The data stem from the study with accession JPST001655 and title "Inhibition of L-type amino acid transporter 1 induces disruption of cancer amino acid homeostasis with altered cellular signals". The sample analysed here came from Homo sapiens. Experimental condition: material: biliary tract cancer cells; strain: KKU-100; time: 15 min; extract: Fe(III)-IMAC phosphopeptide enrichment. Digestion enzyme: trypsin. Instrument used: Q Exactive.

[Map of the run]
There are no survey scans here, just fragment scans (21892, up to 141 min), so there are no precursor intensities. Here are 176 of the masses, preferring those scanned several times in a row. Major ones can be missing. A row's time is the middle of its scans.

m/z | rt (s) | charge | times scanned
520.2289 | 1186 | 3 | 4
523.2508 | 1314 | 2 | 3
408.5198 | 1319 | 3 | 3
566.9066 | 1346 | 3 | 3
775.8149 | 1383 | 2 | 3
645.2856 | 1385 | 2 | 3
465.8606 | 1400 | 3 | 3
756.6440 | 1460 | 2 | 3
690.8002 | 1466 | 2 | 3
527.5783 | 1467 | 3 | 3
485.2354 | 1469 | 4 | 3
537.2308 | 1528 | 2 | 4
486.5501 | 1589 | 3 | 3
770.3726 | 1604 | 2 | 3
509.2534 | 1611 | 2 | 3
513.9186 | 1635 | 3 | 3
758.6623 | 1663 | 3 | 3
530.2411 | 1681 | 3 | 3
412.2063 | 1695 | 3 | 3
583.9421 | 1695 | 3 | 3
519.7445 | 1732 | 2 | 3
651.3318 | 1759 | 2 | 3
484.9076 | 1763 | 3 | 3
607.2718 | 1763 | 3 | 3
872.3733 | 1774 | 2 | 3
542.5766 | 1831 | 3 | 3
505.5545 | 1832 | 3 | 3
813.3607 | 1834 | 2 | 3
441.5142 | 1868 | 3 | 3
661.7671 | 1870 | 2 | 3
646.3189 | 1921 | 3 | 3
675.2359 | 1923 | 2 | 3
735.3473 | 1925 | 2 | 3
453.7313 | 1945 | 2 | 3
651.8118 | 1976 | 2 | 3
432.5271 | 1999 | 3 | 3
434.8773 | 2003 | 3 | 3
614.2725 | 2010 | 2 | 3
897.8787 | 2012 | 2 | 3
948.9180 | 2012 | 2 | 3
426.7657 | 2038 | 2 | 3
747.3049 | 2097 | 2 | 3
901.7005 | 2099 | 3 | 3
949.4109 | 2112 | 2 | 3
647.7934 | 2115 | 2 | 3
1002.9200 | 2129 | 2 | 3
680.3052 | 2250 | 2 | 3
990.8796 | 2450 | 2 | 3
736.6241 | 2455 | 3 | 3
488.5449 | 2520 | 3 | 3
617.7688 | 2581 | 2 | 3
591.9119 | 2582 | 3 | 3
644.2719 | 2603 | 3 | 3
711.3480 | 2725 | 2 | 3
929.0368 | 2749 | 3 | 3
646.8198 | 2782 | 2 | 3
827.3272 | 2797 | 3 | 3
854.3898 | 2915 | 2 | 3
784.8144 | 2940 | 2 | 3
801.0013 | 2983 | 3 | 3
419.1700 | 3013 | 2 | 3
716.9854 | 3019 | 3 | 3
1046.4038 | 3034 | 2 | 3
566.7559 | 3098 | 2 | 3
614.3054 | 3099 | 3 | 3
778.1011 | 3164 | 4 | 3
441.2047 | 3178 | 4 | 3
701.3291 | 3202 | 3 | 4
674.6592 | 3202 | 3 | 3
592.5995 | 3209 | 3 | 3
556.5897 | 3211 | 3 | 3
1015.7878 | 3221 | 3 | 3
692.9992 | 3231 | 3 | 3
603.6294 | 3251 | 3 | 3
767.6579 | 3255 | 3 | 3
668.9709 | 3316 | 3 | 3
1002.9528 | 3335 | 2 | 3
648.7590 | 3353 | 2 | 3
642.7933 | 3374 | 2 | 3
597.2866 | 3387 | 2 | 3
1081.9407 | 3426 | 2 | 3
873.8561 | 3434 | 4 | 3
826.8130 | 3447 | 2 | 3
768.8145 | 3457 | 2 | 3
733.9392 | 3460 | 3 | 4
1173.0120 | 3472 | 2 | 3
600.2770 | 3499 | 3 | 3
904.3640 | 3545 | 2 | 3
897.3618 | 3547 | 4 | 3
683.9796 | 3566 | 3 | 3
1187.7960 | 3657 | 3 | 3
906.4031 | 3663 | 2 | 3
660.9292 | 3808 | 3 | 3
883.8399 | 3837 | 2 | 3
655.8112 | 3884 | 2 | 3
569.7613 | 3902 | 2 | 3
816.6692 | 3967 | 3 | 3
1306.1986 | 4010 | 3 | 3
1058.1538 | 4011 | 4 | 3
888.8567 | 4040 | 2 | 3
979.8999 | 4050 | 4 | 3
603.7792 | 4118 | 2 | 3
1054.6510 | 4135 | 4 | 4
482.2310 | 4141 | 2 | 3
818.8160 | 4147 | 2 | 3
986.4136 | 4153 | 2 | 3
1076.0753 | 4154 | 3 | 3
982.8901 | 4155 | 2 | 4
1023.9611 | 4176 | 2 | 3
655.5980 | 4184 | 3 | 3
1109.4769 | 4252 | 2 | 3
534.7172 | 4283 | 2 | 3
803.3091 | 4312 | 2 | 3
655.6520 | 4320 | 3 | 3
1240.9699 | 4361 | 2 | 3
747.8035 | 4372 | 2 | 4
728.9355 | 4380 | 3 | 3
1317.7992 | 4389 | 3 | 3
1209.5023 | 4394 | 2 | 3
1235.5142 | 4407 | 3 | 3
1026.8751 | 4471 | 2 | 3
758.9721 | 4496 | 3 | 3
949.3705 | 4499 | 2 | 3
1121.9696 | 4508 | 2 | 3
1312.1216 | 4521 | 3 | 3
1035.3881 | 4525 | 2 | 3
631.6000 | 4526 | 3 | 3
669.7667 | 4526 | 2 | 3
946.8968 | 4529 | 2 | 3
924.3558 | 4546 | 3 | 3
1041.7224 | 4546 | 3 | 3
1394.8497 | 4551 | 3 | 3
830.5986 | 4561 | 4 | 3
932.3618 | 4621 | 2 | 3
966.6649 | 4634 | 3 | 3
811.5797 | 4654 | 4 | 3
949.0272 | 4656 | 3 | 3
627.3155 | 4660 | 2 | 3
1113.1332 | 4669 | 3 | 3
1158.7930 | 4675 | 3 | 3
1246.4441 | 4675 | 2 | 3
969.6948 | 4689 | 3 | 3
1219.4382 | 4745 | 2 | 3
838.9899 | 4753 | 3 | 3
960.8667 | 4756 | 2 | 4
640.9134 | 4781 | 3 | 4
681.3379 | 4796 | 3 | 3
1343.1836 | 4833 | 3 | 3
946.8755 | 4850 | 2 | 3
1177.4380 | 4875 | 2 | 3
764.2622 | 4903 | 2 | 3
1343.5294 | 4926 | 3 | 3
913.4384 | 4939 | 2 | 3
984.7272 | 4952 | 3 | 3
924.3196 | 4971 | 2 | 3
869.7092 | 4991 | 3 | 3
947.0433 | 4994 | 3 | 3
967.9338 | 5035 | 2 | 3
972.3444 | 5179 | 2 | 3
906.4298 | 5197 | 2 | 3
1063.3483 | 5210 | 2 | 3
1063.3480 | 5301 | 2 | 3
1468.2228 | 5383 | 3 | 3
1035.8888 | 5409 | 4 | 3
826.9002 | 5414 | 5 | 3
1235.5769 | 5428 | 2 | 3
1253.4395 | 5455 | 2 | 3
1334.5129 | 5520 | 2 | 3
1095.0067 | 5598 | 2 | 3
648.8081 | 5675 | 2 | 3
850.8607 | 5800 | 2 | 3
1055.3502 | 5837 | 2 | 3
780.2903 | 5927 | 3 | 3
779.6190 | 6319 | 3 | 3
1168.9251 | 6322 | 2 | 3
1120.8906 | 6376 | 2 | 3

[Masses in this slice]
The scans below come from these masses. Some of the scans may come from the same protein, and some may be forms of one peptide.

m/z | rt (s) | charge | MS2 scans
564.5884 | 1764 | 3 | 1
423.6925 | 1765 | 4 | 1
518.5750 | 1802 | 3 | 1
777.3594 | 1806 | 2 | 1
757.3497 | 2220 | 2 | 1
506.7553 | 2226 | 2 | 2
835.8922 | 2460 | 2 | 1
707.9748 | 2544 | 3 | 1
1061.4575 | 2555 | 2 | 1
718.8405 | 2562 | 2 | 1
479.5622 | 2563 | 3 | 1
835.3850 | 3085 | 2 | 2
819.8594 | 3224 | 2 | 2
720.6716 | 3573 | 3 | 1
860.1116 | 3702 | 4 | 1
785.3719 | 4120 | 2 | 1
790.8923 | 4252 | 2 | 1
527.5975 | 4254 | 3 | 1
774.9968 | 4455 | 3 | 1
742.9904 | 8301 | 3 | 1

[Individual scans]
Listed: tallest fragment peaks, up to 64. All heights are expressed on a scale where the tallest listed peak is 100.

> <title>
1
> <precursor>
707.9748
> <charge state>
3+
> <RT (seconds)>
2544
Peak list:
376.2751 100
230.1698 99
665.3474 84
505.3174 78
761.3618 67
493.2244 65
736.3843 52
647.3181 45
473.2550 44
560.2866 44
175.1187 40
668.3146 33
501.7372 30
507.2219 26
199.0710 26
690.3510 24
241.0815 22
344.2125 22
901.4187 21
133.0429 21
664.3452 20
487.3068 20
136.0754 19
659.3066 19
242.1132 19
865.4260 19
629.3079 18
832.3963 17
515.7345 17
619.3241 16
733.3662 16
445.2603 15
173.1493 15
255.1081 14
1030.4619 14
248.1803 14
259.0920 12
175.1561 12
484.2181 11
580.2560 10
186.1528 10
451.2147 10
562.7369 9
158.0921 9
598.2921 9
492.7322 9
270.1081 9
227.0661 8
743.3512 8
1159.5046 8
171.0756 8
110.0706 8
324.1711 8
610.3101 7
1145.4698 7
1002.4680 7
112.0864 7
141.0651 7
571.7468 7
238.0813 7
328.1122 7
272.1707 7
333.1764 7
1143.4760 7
Proposed peptide: (tmt)-NESSNAS(ph)EEEAC(cam)EK(tmt)
Probability: 99%
From: Ran-binding protein 3 (RANBP3, Q9H6Z4)
Ions assigned: 376.28 = y1+; 505.32 = y2+; 665.35 = y3+; 333.18 = y3++; 736.38 = y4+; 865.43 = y5+; 344.21 = b1+; 473.26 = b2+; 560.29 = b3+; 647.32 = b4+; 761.36 = b5+; 832.40 = b6+; 487.31 = y2-H2O+; 324.17 = y3-H2O++; 629.31 = b4-H2O+; 743.35 = b5-H2O+; 901.42 = b7-H3PO4+; 1030.46 = b8-H3PO4+; 1159.50 = b9-H3PO4+; 445.26 = a2+; 619.32 = a4+; 733.37 = a5+; 241.08 = internal EE-H2O; 259.09 = internal EE; 133.04 = imm(C(cam)); 230.17 = tag ion

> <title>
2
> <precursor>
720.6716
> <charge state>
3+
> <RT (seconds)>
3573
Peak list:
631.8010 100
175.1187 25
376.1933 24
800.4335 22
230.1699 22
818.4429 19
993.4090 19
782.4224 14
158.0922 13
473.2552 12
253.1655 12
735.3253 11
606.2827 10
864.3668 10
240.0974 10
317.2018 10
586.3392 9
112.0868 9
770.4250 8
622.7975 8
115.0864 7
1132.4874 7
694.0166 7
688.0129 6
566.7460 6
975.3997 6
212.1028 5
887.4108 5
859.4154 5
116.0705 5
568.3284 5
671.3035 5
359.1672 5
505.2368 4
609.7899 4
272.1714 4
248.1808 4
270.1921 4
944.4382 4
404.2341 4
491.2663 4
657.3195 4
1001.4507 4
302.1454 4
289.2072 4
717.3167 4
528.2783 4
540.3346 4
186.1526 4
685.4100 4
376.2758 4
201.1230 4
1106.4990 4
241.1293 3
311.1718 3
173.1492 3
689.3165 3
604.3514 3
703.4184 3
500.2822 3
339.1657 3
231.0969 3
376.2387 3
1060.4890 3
Proposed peptide: (tmt)-SSS(ph)LVDIREEETEGGSR
Probability: 95%
From: Alsin (ALS2, Q96Q42)
Ions assigned: 175.12 = y1+; 376.19 = y4+; 505.24 = y5+; 606.28 = y6+; 735.33 = y7+; 864.37 = y8+; 993.41 = y9+; 631.80 = y11++; 689.32 = y12++; 317.20 = b1+; 404.23 = b2+; 158.09 = y1-NH3+; 302.15 = y3-NH3+; 359.17 = y4-NH3+; 717.32 = y7-H2O+; 975.40 = y9-H2O+; 1132.49 = y10-NH3+; 566.75 = y10-NH3++; 622.80 = y11-H2O++; 473.26 = b3-H3PO4+; 586.34 = b4-H3PO4+; 685.41 = b5-H3PO4+; 800.43 = b6-H3PO4+; 289.21 = a1+; 376.24 = a2+; 688.01 = prec-H3PO4+++; 231.10 = internal ET; 270.19 = internal IR; 528.28 = internal IREE; 112.09 = imm(R-NH3); 230.17 = tag ion

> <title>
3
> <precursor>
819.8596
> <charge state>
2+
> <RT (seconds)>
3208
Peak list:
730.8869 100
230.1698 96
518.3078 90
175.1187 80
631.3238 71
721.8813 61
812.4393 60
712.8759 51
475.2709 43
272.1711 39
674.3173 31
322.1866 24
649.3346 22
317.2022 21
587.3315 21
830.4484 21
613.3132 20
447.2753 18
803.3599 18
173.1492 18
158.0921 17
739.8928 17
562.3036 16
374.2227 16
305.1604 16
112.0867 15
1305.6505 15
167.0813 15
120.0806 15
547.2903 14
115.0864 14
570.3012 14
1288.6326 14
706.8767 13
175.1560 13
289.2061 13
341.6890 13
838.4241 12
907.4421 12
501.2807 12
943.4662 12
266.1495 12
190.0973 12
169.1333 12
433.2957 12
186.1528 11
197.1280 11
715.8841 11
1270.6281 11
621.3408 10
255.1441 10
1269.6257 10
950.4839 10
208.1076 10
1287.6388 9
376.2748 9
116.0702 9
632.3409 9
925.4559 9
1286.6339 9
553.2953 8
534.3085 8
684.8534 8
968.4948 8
Proposed peptide: (tmt)-SGTSS(ph)PQS(ph)PVFR
Probability: 99%
From: Actin filament-associated protein 1 (AFAP1, Q8N556)
Ions assigned: 175.12 = y1+; 322.19 = y2+; 518.31 = y4+; 317.20 = b1+; 374.22 = b2+; 475.27 = b3+; 562.30 = b4+; 158.09 = y1-NH3+; 305.16 = y2-NH3+; 501.28 = y4-NH3+; 587.33 = y5-H3PO4+; 812.44 = y7-H3PO4+; 631.32 = b5-H3PO4+; 289.21 = a1+; 447.28 = a3+; 534.31 = a4+; 112.09 = imm(R-NH3); 120.08 = imm(F); 230.17 = tag ion

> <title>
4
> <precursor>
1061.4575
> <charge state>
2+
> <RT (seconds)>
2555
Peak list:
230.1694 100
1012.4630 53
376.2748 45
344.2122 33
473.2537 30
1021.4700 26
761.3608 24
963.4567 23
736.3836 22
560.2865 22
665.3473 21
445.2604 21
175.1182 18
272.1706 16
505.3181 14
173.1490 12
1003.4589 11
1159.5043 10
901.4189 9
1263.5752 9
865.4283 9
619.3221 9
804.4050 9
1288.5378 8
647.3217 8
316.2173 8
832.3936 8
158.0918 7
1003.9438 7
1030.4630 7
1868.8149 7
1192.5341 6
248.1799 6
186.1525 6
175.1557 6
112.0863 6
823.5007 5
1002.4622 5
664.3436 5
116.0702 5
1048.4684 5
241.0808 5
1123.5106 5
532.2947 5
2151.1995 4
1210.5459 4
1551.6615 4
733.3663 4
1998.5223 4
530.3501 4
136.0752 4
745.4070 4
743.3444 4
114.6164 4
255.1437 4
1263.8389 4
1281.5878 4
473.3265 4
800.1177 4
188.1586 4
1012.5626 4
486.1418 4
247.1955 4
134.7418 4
The same neutral mass as scan 1, in a different charge state and at about the same time. Recurring here: that scan's b4+, b5+, b6+, y1+, y2+, y3+, y4+ and y5+.
Proposed peptide: (tmt)-NESSNAS(ph)EEEAC(cam)EK(tmt)
Probability: 99%
From: Ran-binding protein 3 (RANBP3, Q9H6Z4)
Ions assigned: 376.27 = y1+; 505.32 = y2+; 665.35 = y3+; 736.38 = y4+; 865.43 = y5+; 1123.51 = y7+; 344.21 = b1+; 473.25 = b2+; 560.29 = b3+; 647.32 = b4+; 761.36 = b5+; 832.39 = b6+; 1192.53 = y8-H3PO4+; 1263.58 = y9-H3PO4+; 743.34 = b5-H2O+; 901.42 = b7-H3PO4+; 1030.46 = b8-H3PO4+; 1159.50 = b9-H3PO4+; 1288.54 = b10-H3PO4+; 316.22 = a1+; 445.26 = a2+; 532.29 = a3+; 619.32 = a4+; 733.37 = a5+; 804.41 = a6+; 1012.46 = prec-H3PO4++; 230.17 = tag ion

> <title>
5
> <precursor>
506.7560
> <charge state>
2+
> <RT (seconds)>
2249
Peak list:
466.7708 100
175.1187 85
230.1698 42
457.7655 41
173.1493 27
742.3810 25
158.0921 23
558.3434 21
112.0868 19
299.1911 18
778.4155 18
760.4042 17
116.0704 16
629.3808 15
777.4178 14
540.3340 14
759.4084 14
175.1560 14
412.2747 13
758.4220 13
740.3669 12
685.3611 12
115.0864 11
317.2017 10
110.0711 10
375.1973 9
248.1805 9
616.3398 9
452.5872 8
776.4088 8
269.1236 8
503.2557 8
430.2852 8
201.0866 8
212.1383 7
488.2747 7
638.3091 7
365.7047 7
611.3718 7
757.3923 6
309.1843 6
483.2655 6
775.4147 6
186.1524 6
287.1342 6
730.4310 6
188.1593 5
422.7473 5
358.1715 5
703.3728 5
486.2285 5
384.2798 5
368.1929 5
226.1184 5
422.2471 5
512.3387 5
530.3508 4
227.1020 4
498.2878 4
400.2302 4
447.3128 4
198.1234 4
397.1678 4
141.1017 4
Proposed peptide: (tmt)-S(ph)AAVAER
Probability: 98%
From: E3 ubiquitin-protein ligase TRIM47 (TRIM47, Q96LD4) (or a close relative)
Ions assigned: 175.12 = y1+; 375.20 = y3+; 616.34 = y6+; 397.17 = b1+; 638.31 = b4+; 158.09 = y1-NH3+; 287.13 = y2-NH3+; 358.17 = y3-NH3+; 540.33 = b4-H3PO4+; 611.37 = b5-H3PO4+; 457.77 = prec-H3PO4++; 112.09 = imm(R-NH3); 230.17 = tag ion

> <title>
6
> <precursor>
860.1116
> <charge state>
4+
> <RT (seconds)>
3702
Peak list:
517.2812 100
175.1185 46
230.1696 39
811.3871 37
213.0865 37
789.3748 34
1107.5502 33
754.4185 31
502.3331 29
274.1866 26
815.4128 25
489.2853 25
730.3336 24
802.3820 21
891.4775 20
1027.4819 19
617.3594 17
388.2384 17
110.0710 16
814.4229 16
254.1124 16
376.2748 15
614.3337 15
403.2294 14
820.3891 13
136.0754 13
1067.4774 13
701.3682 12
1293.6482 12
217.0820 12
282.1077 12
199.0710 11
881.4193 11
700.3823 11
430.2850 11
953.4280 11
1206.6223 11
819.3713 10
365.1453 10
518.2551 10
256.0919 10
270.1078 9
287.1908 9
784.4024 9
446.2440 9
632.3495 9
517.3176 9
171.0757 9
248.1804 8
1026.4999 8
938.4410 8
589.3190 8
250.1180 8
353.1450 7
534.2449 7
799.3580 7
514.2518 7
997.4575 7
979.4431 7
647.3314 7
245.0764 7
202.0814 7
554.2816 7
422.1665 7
Proposed peptide: (tmt)-GTEPST(ph)DGETSEAES(ph)NYSVSEHHDTILR
Probability: 30%
Not ruled out: (tmt)-GTEPSTDGETS(ph)EAES(ph)NYSVSEHHDTILR [25%]; (tmt)-GTEPSTDGET(ph)SEAES(ph)NYSVSEHHDTILR [20%]; (tmt)-GTEPST(ph)DGETS(ph)EAESNYSVSEHHDTILR [5%]
These differ only in where the modification sits.
From: Deoxynucleotidyltransferase terminal-interacting protein 2 (DNTTIP2, Q5QJE6), if the peptide is right
Ions assigned for the first candidate: 175.12 = y1+; 502.33 = y4+; 617.36 = y5+; 754.42 = y6+; 891.48 = y7+; 446.24 = y7++; 1107.55 = y9+; 554.28 = y9++; 1206.62 = y10+; 1293.65 = y11+; 647.33 = y11++; 287.19 = b1+; 388.24 = b2+; 517.28 = b3+; 614.33 = b4+; 701.37 = b5+; 820.39 = y14-H3PO4++; 784.40 = b6-H3PO4+; 489.29 = a3+; 199.07 = internal SE-H2O; 217.08 = internal SE; 365.15 = internal NYS; 110.07 = imm(H); 136.08 = imm(Y); 230.17 = tag ion

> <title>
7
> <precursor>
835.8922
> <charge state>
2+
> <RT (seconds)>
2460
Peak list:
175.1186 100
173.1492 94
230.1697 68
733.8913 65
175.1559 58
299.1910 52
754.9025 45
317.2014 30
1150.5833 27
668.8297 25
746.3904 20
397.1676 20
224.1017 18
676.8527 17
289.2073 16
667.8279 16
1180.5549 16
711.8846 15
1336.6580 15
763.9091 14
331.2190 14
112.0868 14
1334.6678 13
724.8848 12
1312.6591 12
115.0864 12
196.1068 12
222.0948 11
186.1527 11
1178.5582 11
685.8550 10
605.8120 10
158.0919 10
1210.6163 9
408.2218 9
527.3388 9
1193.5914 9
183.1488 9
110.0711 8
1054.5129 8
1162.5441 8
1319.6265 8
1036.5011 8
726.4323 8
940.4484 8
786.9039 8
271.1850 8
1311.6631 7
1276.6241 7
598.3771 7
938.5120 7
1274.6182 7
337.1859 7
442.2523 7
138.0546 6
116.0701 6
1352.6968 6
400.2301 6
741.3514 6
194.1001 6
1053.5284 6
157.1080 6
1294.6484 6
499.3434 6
Proposed peptide: (tmt)-S(ph)PLAQM(ox)EEERR
Probability: 90%
From: Septin-7 (SEPTIN7, Q16181)
Ions assigned: 175.12 = y1+; 331.22 = y2+; 1274.62 = y10+; 397.17 = b1+; 157.11 = y1-H2O+; 158.09 = y1-NH3+; 442.25 = y3-H2O+; 1210.62 = y10-CH4SO+; 786.90 = prec-H3PO4++; 112.09 = imm(R-NH3); 230.17 = tag ion

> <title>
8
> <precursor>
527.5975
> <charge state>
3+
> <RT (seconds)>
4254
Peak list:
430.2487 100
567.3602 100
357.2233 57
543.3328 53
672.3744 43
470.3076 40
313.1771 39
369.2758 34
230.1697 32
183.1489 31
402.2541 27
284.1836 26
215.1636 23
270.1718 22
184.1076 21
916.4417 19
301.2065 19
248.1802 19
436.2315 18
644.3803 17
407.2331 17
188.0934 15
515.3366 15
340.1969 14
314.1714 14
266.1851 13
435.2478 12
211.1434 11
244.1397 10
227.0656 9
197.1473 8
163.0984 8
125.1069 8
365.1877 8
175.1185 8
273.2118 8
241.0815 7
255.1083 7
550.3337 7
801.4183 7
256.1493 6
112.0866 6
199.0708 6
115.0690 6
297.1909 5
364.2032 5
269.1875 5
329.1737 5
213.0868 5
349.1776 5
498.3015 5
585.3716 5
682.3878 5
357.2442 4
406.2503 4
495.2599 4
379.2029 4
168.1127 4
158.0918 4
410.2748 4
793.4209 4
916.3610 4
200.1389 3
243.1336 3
Proposed peptide: (tmt)-AELEEDPILS(ph)R
Probability: 99%
From: Sex comb on midleg-like protein 1 (SCML1, Q9UN30)
Ions assigned: 175.12 = y1+; 301.21 = b1+; 430.25 = b2+; 543.33 = b3+; 672.37 = b4+; 801.42 = b5+; 916.44 = b6+; 158.09 = y1-NH3+; 244.14 = y2-H3PO4+; 357.22 = y3-H3PO4+; 470.31 = y4-H3PO4+; 567.36 = y5-H3PO4+; 284.18 = y5-H3PO4++; 682.39 = y6-H3PO4+; 273.21 = a1+; 402.25 = a2+; 515.34 = a3+; 644.38 = a4+; 183.15 = internal PI-CO; 211.14 = internal PI; 213.09 = internal DP; 243.13 = internal EL; 112.09 = imm(R-NH3); 230.17 = tag ion

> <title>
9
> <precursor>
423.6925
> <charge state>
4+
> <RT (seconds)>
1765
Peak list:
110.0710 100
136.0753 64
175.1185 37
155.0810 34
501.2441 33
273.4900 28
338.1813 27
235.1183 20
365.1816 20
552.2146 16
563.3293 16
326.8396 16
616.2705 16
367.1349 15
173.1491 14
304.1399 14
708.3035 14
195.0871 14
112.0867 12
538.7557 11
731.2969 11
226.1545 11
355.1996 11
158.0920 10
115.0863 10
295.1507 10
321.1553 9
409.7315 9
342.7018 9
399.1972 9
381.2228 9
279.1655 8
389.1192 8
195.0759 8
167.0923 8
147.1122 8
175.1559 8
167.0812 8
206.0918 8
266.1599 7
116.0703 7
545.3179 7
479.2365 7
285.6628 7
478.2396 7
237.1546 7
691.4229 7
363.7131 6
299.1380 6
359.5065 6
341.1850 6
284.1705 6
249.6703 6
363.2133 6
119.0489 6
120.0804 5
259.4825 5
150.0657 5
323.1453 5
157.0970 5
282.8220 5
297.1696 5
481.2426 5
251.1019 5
Proposed peptide: (tmt)-S(ph)RDRHDDYYR
Probability: 99%
From: Cleavage and polyadenylation specificity factor subunit 6 (CPSF6, Q16630)
Ions assigned: 175.12 = y1+; 338.18 = y2+; 501.24 = y3+; 616.27 = y4+; 731.30 = y5+; 321.16 = b5+++; 158.09 = y1-NH3+; 285.66 = b3-H3PO4++; 363.71 = b4-H3PO4++; 399.20 = prec-H3PO4++++; 110.07 = imm(H); 112.09 = imm(R-NH3); 136.08 = imm(Y)

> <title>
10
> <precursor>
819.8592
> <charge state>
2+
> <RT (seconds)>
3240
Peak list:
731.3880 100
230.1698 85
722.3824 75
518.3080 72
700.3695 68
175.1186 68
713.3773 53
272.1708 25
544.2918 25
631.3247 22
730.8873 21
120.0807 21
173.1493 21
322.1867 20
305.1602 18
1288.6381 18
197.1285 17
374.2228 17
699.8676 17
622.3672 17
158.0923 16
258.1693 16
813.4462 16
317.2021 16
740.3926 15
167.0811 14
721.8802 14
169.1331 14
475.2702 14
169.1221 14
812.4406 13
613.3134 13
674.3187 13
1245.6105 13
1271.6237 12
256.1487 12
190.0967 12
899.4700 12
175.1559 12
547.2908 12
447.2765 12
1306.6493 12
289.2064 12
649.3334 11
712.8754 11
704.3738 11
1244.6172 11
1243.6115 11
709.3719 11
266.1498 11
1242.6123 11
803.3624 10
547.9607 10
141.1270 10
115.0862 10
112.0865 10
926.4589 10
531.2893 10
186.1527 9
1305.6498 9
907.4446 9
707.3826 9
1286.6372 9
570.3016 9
The same precursor as scan 3. A modification may sit on another residue here, which would move the fragments between the two sites. The peaks in common include scan 3's b1+, b2+, b3+, y1+, y2+ and y4+.
Proposed peptide: (tmt)-SGTS(ph)SPQS(ph)PVFR
Probability: 80%
Not ruled out: (tmt)-SGTSS(ph)PQS(ph)PVFR [15%]
These differ only in where the modification sits.
From: Actin filament-associated protein 1 (AFAP1, Q8N556)
Ions assigned for the first candidate: 175.12 = y1+; 322.19 = y2+; 518.31 = y4+; 317.20 = b1+; 374.22 = b2+; 475.27 = b3+; 158.09 = y1-NH3+; 305.16 = y2-NH3+; 812.44 = y7-H3PO4+; 899.47 = y8-H3PO4+; 544.29 = b4-H3PO4+; 631.32 = b5-H3PO4+; 289.21 = a1+; 447.28 = a3+; 112.09 = imm(R-NH3); 120.08 = imm(F); 230.17 = tag ion

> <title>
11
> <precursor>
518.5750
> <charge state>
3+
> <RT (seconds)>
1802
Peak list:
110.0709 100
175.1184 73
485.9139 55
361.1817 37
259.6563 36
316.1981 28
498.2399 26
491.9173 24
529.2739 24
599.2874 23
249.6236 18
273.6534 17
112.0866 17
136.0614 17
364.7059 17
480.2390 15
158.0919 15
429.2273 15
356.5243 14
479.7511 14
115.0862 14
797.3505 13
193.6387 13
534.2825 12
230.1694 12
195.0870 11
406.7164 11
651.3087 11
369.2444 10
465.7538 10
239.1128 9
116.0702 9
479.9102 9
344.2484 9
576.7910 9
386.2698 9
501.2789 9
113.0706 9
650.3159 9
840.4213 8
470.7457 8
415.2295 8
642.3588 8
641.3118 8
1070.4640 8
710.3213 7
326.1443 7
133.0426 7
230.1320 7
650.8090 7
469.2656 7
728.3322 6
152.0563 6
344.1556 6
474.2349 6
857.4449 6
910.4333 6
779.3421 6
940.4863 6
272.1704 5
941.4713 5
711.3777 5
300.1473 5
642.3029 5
Proposed peptide: (tmt)-RC(cam)LS(ph)ETHGER
Probability: 99%
From: E3 SUMO-protein ligase CBX4 (CBX4, O00257)
Ions assigned: 175.12 = y1+; 361.18 = y3+; 498.24 = y4+; 249.62 = y4++; 599.29 = y5+; 300.15 = y5++; 728.33 = y6+; 386.27 = b1+; 193.64 = b1++; 273.65 = b2++; 158.09 = y1-NH3+; 344.16 = y3-NH3+; 710.32 = y6-H2O+; 797.35 = y7-H3PO4+; 910.43 = y8-H3PO4+; 1070.46 = y9-H3PO4+; 529.27 = b2-NH3+; 642.36 = b3-NH3+; 364.71 = b4-H3PO4++; 857.44 = b5-H3PO4+; 429.23 = b5-H3PO4++; 479.75 = b6-H3PO4++; 576.79 = b8-H3PO4++; 641.31 = b9-H3PO4++; 485.91 = prec-H3PO4+++; 195.09 = internal HG; 239.11 = internal TH; 110.07 = imm(H); 112.09 = imm(R-NH3); 133.04 = imm(C(cam)); 230.17 = tag ion

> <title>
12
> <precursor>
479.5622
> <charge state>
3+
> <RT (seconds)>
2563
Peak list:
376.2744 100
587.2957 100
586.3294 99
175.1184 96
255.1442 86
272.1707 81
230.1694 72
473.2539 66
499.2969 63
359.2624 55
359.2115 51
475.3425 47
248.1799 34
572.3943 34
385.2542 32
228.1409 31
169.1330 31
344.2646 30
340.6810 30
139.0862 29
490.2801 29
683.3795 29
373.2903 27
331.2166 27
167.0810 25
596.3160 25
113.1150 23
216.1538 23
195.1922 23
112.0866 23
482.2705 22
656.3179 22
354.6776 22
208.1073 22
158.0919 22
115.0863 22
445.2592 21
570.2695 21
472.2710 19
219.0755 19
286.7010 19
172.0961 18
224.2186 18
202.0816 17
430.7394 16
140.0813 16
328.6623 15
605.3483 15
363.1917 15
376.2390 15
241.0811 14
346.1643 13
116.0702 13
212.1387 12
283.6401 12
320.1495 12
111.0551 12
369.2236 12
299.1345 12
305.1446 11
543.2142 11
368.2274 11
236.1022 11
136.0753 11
Proposed peptide: (tmt)-ENNS(ph)PSNLPR
Probability: 99%
From: Sex comb on midleg-like protein 1 (SCML1, Q9UN30)
Ions assigned: 175.12 = y1+; 272.17 = y2+; 385.25 = y3+; 499.30 = y4+; 586.33 = y5+; 683.38 = y6+; 359.21 = b1+; 473.25 = b2+; 587.30 = b3+; 158.09 = y1-NH3+; 255.14 = y2-NH3+; 368.23 = y3-NH3+; 482.27 = y4-NH3+; 570.27 = b3-NH3+; 656.32 = b4-H3PO4+; 331.22 = a1+; 445.26 = a2+; 202.08 = internal SN; 299.13 = internal PSN; 112.09 = imm(R-NH3); 230.17 = tag ion

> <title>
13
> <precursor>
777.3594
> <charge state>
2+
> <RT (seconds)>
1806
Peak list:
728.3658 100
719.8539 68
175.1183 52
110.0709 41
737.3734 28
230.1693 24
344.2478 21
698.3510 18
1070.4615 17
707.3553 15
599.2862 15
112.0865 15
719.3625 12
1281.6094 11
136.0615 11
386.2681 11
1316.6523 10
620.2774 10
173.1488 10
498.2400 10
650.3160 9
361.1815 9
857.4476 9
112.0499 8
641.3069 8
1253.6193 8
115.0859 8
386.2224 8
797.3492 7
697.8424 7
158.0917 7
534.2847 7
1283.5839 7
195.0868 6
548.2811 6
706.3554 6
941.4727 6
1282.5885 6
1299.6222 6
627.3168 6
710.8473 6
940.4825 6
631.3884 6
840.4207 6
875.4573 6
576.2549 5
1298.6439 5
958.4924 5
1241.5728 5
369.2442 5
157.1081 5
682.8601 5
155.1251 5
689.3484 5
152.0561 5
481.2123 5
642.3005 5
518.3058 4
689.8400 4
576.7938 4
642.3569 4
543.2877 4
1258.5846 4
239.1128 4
Same neutral mass as scan 11, in a different charge state and at about the same time. Recurring here: scan 11's b1+, y1+, y3+, y4+ and y5+.
Proposed peptide: (tmt)-RC(cam)LS(ph)ETHGER
Probability: 90%
Not ruled out: (tmt)-RC(cam)LSET(ph)HGER [10%]
These differ only in where the modification sits.
From: E3 SUMO-protein ligase CBX4 (CBX4, O00257)
Ions assigned for the first candidate: 175.12 = y1+; 361.18 = y3+; 498.24 = y4+; 599.29 = y5+; 386.27 = b1+; 157.11 = y1-H2O+; 158.09 = y1-NH3+; 481.21 = y4-NH3+; 797.35 = y7-H3PO4+; 1070.46 = y9-H3PO4+; 642.36 = b3-NH3+; 857.45 = b5-H3PO4+; 958.49 = b6-H3PO4+; 548.28 = b7-H3PO4++; 576.79 = b8-H3PO4++; 1281.61 = b9-H3PO4+; 641.31 = b9-H3PO4++; 518.31 = a2+; 631.39 = a3+; 728.37 = prec-H3PO4++; 195.09 = internal HG; 239.11 = internal TH; 110.07 = imm(H); 112.09 = imm(R-NH3); 230.17 = tag ion

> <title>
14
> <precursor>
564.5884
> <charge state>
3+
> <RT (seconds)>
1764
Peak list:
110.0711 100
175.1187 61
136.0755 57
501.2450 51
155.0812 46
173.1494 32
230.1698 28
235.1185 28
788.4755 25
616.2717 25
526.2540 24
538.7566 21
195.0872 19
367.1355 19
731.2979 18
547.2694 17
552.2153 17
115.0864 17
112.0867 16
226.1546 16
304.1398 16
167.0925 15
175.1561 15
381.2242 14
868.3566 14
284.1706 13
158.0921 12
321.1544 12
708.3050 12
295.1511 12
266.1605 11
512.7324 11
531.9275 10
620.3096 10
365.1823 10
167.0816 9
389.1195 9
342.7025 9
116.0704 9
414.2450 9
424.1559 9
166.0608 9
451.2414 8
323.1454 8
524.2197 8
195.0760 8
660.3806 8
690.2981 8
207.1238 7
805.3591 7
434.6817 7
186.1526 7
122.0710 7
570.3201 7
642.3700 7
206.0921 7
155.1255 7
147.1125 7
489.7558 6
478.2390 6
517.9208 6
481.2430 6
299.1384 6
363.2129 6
The same neutral mass as scan 9, in a different charge state and at about the same time. Shared peaks include that scan's y1+, y3+, y4+ and y5+.
Proposed peptide: (tmt)-S(ph)RDRHDDYYR
Probability: 99%
From: Cleavage and polyadenylation specificity factor subunit 6 (CPSF6, Q16630)
Ions assigned: 175.12 = y1+; 501.25 = y3+; 616.27 = y4+; 731.30 = y5+; 868.36 = y6+; 434.68 = y6++; 512.73 = y7++; 158.09 = y1-NH3+; 321.15 = y2-NH3+; 570.32 = b3-H3PO4+; 489.76 = b6-H3PO4++; 547.27 = b7-H3PO4++; 531.93 = prec-H3PO4+++; 524.22 = internal DRHD; 110.07 = imm(H); 112.09 = imm(R-NH3); 136.08 = imm(Y); 230.17 = tag ion

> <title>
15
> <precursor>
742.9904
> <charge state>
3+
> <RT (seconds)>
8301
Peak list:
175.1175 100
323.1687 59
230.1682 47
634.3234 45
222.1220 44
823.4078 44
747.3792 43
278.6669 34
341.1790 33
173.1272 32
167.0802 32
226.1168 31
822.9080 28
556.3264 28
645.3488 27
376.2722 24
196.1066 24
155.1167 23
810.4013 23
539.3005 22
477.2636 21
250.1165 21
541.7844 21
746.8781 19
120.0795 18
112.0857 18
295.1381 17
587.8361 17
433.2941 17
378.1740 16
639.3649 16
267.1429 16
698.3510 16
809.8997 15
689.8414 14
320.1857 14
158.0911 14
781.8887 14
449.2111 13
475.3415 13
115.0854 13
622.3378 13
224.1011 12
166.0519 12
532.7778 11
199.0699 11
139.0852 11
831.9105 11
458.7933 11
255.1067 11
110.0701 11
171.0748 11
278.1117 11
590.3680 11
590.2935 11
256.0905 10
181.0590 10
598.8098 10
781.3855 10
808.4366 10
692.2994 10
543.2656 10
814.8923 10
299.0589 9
Proposed peptide: no reliable match

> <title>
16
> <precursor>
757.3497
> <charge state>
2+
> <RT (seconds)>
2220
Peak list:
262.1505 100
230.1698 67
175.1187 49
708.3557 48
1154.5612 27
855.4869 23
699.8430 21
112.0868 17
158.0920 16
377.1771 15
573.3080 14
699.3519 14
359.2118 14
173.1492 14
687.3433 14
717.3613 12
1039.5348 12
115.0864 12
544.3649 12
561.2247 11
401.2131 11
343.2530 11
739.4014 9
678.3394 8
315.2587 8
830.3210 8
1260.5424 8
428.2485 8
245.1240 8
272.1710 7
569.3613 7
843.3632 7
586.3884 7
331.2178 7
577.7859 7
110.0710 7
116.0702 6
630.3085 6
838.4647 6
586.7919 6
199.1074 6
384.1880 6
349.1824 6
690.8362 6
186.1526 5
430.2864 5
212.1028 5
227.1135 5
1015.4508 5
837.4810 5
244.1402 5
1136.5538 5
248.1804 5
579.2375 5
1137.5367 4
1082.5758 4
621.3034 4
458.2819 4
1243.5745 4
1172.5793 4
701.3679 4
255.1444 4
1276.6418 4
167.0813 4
Proposed peptide: (tmt)-ISRPGDS(ph)DDSR
Probability: 98%
From: Heterogeneous nuclear ribonucleoprotein L (HNRNPL, P14866)
Ions assigned: 175.12 = y1+; 262.15 = y2+; 377.18 = y3+; 343.25 = b1+; 430.29 = b2+; 586.39 = b3+; 855.49 = b6+; 428.25 = b6++; 158.09 = y1-NH3+; 244.14 = y2-H2O+; 245.12 = y2-NH3+; 561.22 = y5-H3PO4+; 830.32 = y8-H3PO4+; 569.36 = b3-NH3+; 837.48 = b6-H2O+; 838.46 = b6-NH3+; 1039.53 = b8-H3PO4+; 1154.56 = b9-H3PO4+; 577.79 = b9-H3PO4++; 621.30 = b10-H3PO4++; 315.26 = a1+; 708.36 = prec-H3PO4++; 112.09 = imm(R-NH3); 230.17 = tag ion

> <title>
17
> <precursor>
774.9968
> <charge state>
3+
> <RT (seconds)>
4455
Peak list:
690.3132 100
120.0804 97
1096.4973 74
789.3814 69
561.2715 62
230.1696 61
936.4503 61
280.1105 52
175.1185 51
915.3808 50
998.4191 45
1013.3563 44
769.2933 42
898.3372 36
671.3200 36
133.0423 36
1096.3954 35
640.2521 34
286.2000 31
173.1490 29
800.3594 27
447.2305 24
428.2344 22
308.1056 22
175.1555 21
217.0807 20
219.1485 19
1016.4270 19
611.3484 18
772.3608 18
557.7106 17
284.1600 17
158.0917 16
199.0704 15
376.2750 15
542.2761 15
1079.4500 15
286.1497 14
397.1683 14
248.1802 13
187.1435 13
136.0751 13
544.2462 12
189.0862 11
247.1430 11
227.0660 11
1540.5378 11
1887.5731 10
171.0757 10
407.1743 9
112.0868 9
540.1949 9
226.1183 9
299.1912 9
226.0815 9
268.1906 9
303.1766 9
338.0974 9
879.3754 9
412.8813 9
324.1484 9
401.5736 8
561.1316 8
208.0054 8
Proposed peptide: (tmt)-S(ph)ENEEDTLC(cam)FVENSGQR
Probability: 99%
From: Deoxynucleotidyltransferase terminal-interacting protein 2 (DNTTIP2, Q5QJE6)
Ions assigned: 175.12 = y1+; 303.18 = y2+; 447.23 = y4+; 561.27 = y5+; 690.31 = y6+; 789.38 = y7+; 936.45 = y8+; 397.17 = b1+; 640.25 = b3+; 769.29 = b4+; 898.34 = b5+; 1013.36 = b6+; 158.09 = y1-NH3+; 286.15 = y2-NH3+; 544.25 = y5-NH3+; 772.36 = y7-NH3+; 1079.45 = y9-NH3+; 428.23 = b2-H3PO4+; 542.28 = b3-H3PO4+; 671.32 = b4-H3PO4+; 800.36 = b5-H3PO4+; 915.38 = b6-H3PO4+; 1016.43 = b7-H3PO4+; 1096.40 = b7-H2O+; 189.09 = internal DT-CO; 199.07 = internal DT-H2O; 217.08 = internal DT; 219.15 = internal FV-CO; 247.14 = internal FV; 280.11 = internal C(cam)F-CO; 308.11 = internal C(cam)F; 407.17 = internal C(cam)FV; 112.09 = imm(R-NH3); 120.08 = imm(F); 133.04 = imm(C(cam)); 230.17 = tag ion

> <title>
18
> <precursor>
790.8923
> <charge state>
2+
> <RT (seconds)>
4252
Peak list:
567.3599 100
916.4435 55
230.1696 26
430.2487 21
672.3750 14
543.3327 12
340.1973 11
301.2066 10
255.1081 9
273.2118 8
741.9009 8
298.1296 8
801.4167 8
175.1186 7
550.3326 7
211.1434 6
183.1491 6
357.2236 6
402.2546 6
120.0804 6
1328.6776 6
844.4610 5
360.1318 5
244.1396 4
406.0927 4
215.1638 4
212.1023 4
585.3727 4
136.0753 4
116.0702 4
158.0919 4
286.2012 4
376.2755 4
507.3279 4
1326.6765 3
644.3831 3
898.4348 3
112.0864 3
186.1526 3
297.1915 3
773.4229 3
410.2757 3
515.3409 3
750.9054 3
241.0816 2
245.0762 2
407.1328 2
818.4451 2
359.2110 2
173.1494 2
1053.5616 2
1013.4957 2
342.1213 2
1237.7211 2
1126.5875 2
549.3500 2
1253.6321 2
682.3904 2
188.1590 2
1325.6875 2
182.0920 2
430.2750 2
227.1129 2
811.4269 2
Same neutral mass as scan 8, at another charge and at about the same time. The peaks in common include scan 8's b1+, b2+, b3+, b4+, b5+, b6+ and y1+.
Proposed peptide: (tmt)-AELEEDPILS(ph)R
Probability: 99%
From: Sex comb on midleg-like protein 1 (SCML1, Q9UN30)
Ions assigned: 175.12 = y1+; 301.21 = b1+; 430.25 = b2+; 543.33 = b3+; 672.38 = b4+; 801.42 = b5+; 916.44 = b6+; 1013.50 = b7+; 1126.59 = b8+; 158.09 = y1-NH3+; 244.14 = y2-H3PO4+; 357.22 = y3-H3PO4+; 567.36 = y5-H3PO4+; 682.39 = y6-H3PO4+; 811.43 = y7-H3PO4+; 1053.56 = y9-H3PO4+; 898.43 = b6-H2O+; 273.21 = a1+; 402.25 = a2+; 515.34 = a3+; 644.38 = a4+; 773.42 = a5+; 741.90 = prec-H3PO4++; 183.15 = internal PI-CO; 211.14 = internal PI; 245.08 = internal ED; 112.09 = imm(R-NH3); 230.17 = tag ion

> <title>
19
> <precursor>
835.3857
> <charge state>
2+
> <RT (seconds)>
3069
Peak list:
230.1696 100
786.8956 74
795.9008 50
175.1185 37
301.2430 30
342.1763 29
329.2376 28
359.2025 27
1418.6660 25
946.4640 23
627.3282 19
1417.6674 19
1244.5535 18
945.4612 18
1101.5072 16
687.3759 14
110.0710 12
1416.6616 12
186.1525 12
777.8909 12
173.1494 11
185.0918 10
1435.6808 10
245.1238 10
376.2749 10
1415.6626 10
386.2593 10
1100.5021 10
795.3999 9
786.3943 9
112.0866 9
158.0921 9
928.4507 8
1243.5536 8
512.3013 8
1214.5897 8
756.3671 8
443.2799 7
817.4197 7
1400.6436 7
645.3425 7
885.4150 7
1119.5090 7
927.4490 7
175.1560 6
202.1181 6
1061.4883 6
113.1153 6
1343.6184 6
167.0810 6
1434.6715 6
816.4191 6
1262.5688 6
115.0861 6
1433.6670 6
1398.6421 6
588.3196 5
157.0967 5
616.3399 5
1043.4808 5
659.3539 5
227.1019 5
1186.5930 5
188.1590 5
Proposed peptide: (tmt)-VGGS(ph)DEEASGIPSR
Probability: 99%
From: Suppressor of SWI4 1 homolog (PPAN, Q9NQ55)
Ions assigned: 175.12 = y1+; 359.20 = y3+; 616.34 = y6+; 687.38 = y7+; 816.42 = y8+; 945.46 = y9+; 329.24 = b1+; 386.26 = b2+; 443.28 = b3+; 158.09 = y1-NH3+; 245.12 = y2-NH3+; 342.18 = y3-NH3+; 927.45 = y9-H2O+; 1243.55 = y13-H3PO4+; 512.30 = b4-H3PO4+; 627.33 = b5-H3PO4+; 756.37 = b6-H3PO4+; 885.42 = b7-H3PO4+; 1043.48 = b9-H3PO4+; 1100.50 = b10-H3PO4+; 301.24 = a1+; 786.39 = prec-H3PO4++; 112.09 = imm(R-NH3); 230.17 = tag ion

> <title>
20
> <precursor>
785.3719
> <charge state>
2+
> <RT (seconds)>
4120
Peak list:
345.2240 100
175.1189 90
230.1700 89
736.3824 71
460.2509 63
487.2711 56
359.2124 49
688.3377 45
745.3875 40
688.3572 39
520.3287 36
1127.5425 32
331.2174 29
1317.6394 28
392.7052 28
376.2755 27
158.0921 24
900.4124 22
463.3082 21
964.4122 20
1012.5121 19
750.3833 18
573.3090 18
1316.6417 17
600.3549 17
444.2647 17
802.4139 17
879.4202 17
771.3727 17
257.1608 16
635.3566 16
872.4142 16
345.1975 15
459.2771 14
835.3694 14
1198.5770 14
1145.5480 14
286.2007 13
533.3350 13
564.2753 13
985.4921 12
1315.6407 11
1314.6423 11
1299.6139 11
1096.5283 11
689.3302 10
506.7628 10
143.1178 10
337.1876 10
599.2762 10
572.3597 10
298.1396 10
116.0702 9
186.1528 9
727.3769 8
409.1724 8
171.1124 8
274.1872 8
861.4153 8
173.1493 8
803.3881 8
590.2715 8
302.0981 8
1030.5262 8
Proposed peptide: (tmt)-EQIS(ph)DIDDAVR
Probability: 99%
From: Activated RNA polymerase II transcriptional coactivator p15 (SUB1, P53999)
Ions assigned: 175.12 = y1+; 274.19 = y2+; 345.22 = y3+; 460.25 = y4+; 688.36 = y6+; 803.39 = y7+; 359.21 = b1+; 487.27 = b2+; 600.35 = b3+; 158.09 = y1-NH3+; 257.16 = y2-NH3+; 872.41 = y8-H3PO4+; 985.49 = y9-H3PO4+; 1012.51 = b7-H3PO4+; 1127.54 = b8-H3PO4+; 1198.58 = b9-H3PO4+; 331.22 = a1+; 459.28 = a2+; 572.36 = a3+; 736.38 = prec-H3PO4++; 143.12 = internal AV-CO; 171.11 = internal AV; 302.10 = internal DDA; 230.17 = tag ion

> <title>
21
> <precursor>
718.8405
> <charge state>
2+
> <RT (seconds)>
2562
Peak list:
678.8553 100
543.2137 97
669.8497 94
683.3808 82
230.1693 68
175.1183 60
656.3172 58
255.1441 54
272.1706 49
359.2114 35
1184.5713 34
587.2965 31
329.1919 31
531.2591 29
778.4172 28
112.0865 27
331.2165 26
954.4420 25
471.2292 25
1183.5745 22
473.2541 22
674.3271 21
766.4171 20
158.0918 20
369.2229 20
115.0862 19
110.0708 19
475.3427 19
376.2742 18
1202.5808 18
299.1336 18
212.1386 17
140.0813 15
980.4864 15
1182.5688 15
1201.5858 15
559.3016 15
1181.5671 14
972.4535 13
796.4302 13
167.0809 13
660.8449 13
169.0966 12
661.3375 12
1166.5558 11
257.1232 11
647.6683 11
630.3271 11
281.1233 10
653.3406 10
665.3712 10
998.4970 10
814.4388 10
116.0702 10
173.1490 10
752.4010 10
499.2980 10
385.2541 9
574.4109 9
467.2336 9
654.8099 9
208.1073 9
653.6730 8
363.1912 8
The same neutral mass as scan 12, in a different charge state and at about the same time. Shared peaks include that scan's b1+, b2+, b3+, y1+, y2+, y3+, y4+ and y6+.
Proposed peptide: (tmt)-ENNS(ph)PSNLPR
Probability: 95%
From: Sex comb on midleg-like protein 1 (SCML1, Q9UN30)
Ions assigned: 175.12 = y1+; 272.17 = y2+; 385.25 = y3+; 499.30 = y4+; 683.38 = y6+; 359.21 = b1+; 473.25 = b2+; 587.30 = b3+; 158.09 = y1-NH3+; 255.14 = y2-NH3+; 665.37 = y6-H2O+; 752.40 = y7-H3PO4+; 980.49 = y9-H3PO4+; 656.32 = b4-H3PO4+; 954.44 = b7-H3PO4+; 331.22 = a1+; 559.30 = a3+; 669.85 = prec-H3PO4++; 281.12 = internal PSN-H2O; 299.13 = internal PSN; 112.09 = imm(R-NH3); 230.17 = tag ion

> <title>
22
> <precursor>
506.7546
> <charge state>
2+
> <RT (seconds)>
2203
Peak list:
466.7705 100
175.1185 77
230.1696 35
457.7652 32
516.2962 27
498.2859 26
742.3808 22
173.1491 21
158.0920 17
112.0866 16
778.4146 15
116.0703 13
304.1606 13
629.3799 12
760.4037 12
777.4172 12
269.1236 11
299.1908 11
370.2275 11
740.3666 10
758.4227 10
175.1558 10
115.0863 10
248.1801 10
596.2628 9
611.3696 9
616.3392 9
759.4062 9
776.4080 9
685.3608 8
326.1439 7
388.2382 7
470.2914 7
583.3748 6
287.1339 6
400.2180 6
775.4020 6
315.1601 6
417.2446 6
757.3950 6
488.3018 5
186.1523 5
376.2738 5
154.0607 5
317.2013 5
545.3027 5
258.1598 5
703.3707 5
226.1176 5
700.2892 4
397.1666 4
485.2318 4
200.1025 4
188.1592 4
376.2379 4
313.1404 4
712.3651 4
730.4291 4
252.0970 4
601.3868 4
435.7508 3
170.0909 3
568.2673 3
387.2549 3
The same precursor as scan 5. Shared peaks include that scan's b1+, y1+ and y6+.
Proposed peptide: (tmt)-S(ph)AAVAER
Probability: 95%
From: E3 ubiquitin-protein ligase TRIM47 (TRIM47, Q96LD4) (or a close relative)
Ions assigned: 175.12 = y1+; 304.16 = y2+; 545.30 = y5+; 616.34 = y6+; 397.17 = b1+; 158.09 = y1-NH3+; 287.13 = y2-NH3+; 370.23 = b2-H3PO4+; 611.37 = b5-H3PO4+; 457.77 = prec-H3PO4++; 112.09 = imm(R-NH3); 230.17 = tag ion

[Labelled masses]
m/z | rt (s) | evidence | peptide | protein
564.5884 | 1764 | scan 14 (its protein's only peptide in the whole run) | (tmt)-S(ph)RDRHDDYYR | CPSF6 (rests on one peptide)
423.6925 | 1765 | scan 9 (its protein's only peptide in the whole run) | (tmt)-S(ph)RDRHDDYYR | CPSF6 (rests on one peptide)
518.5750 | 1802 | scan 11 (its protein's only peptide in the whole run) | (tmt)-RC(cam)LS(ph)ETHGER | CBX4 (rests on one peptide)
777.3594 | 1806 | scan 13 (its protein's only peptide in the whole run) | (tmt)-RC(cam)LS(ph)ETHGER (site uncertain) | CBX4 (rests on one peptide)
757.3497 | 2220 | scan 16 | (tmt)-ISRPGDS(ph)DDSR | HNRNPL
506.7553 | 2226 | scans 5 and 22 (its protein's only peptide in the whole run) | (tmt)-S(ph)AAVAER | TRIM47 (or a close relative) (rests on one peptide)
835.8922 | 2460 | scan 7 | (tmt)-S(ph)PLAQM(ox)EEERR | SEPTIN7
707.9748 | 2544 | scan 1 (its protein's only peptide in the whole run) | (tmt)-NESSNAS(ph)EEEAC(cam)EK(tmt) | RANBP3 (rests on one peptide)
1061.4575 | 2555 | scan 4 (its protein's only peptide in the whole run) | (tmt)-NESSNAS(ph)EEEAC(cam)EK(tmt) | RANBP3 (rests on one peptide)
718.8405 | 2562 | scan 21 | (tmt)-ENNS(ph)PSNLPR | SCML1
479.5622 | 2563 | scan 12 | (tmt)-ENNS(ph)PSNLPR | SCML1
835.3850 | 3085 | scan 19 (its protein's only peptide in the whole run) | (tmt)-VGGS(ph)DEEASGIPSR | PPAN (rests on one peptide)
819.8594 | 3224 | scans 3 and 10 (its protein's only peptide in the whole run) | (tmt)-SGTSS(ph)PQS(ph)PVFR | AFAP1 (rests on one peptide)
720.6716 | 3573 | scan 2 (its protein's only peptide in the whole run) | (tmt)-SSS(ph)LVDIREEETEGGSR | ALS2 (rests on one peptide)
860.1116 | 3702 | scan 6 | (tmt)-GTEPST(ph)DGETSEAES(ph)NYSVSEHHDTILR (only a guess) | DNTTIP2, if the peptide is right
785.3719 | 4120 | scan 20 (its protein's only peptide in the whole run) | (tmt)-EQIS(ph)DIDDAVR | SUB1 (rests on one peptide)
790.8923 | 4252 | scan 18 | (tmt)-AELEEDPILS(ph)R | SCML1
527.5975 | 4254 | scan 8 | (tmt)-AELEEDPILS(ph)R | SCML1
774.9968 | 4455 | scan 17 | (tmt)-S(ph)ENEEDTLC(cam)FVENSGQR | DNTTIP2
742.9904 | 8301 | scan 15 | unlabelled | -

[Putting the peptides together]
- Scans 8, 12, 18 and 21: 2 peptides of Sex comb on midleg-like protein 1 (SCML1, Q9UN30). These scans cover residues 147-156 and 167-177 of its 329 residues.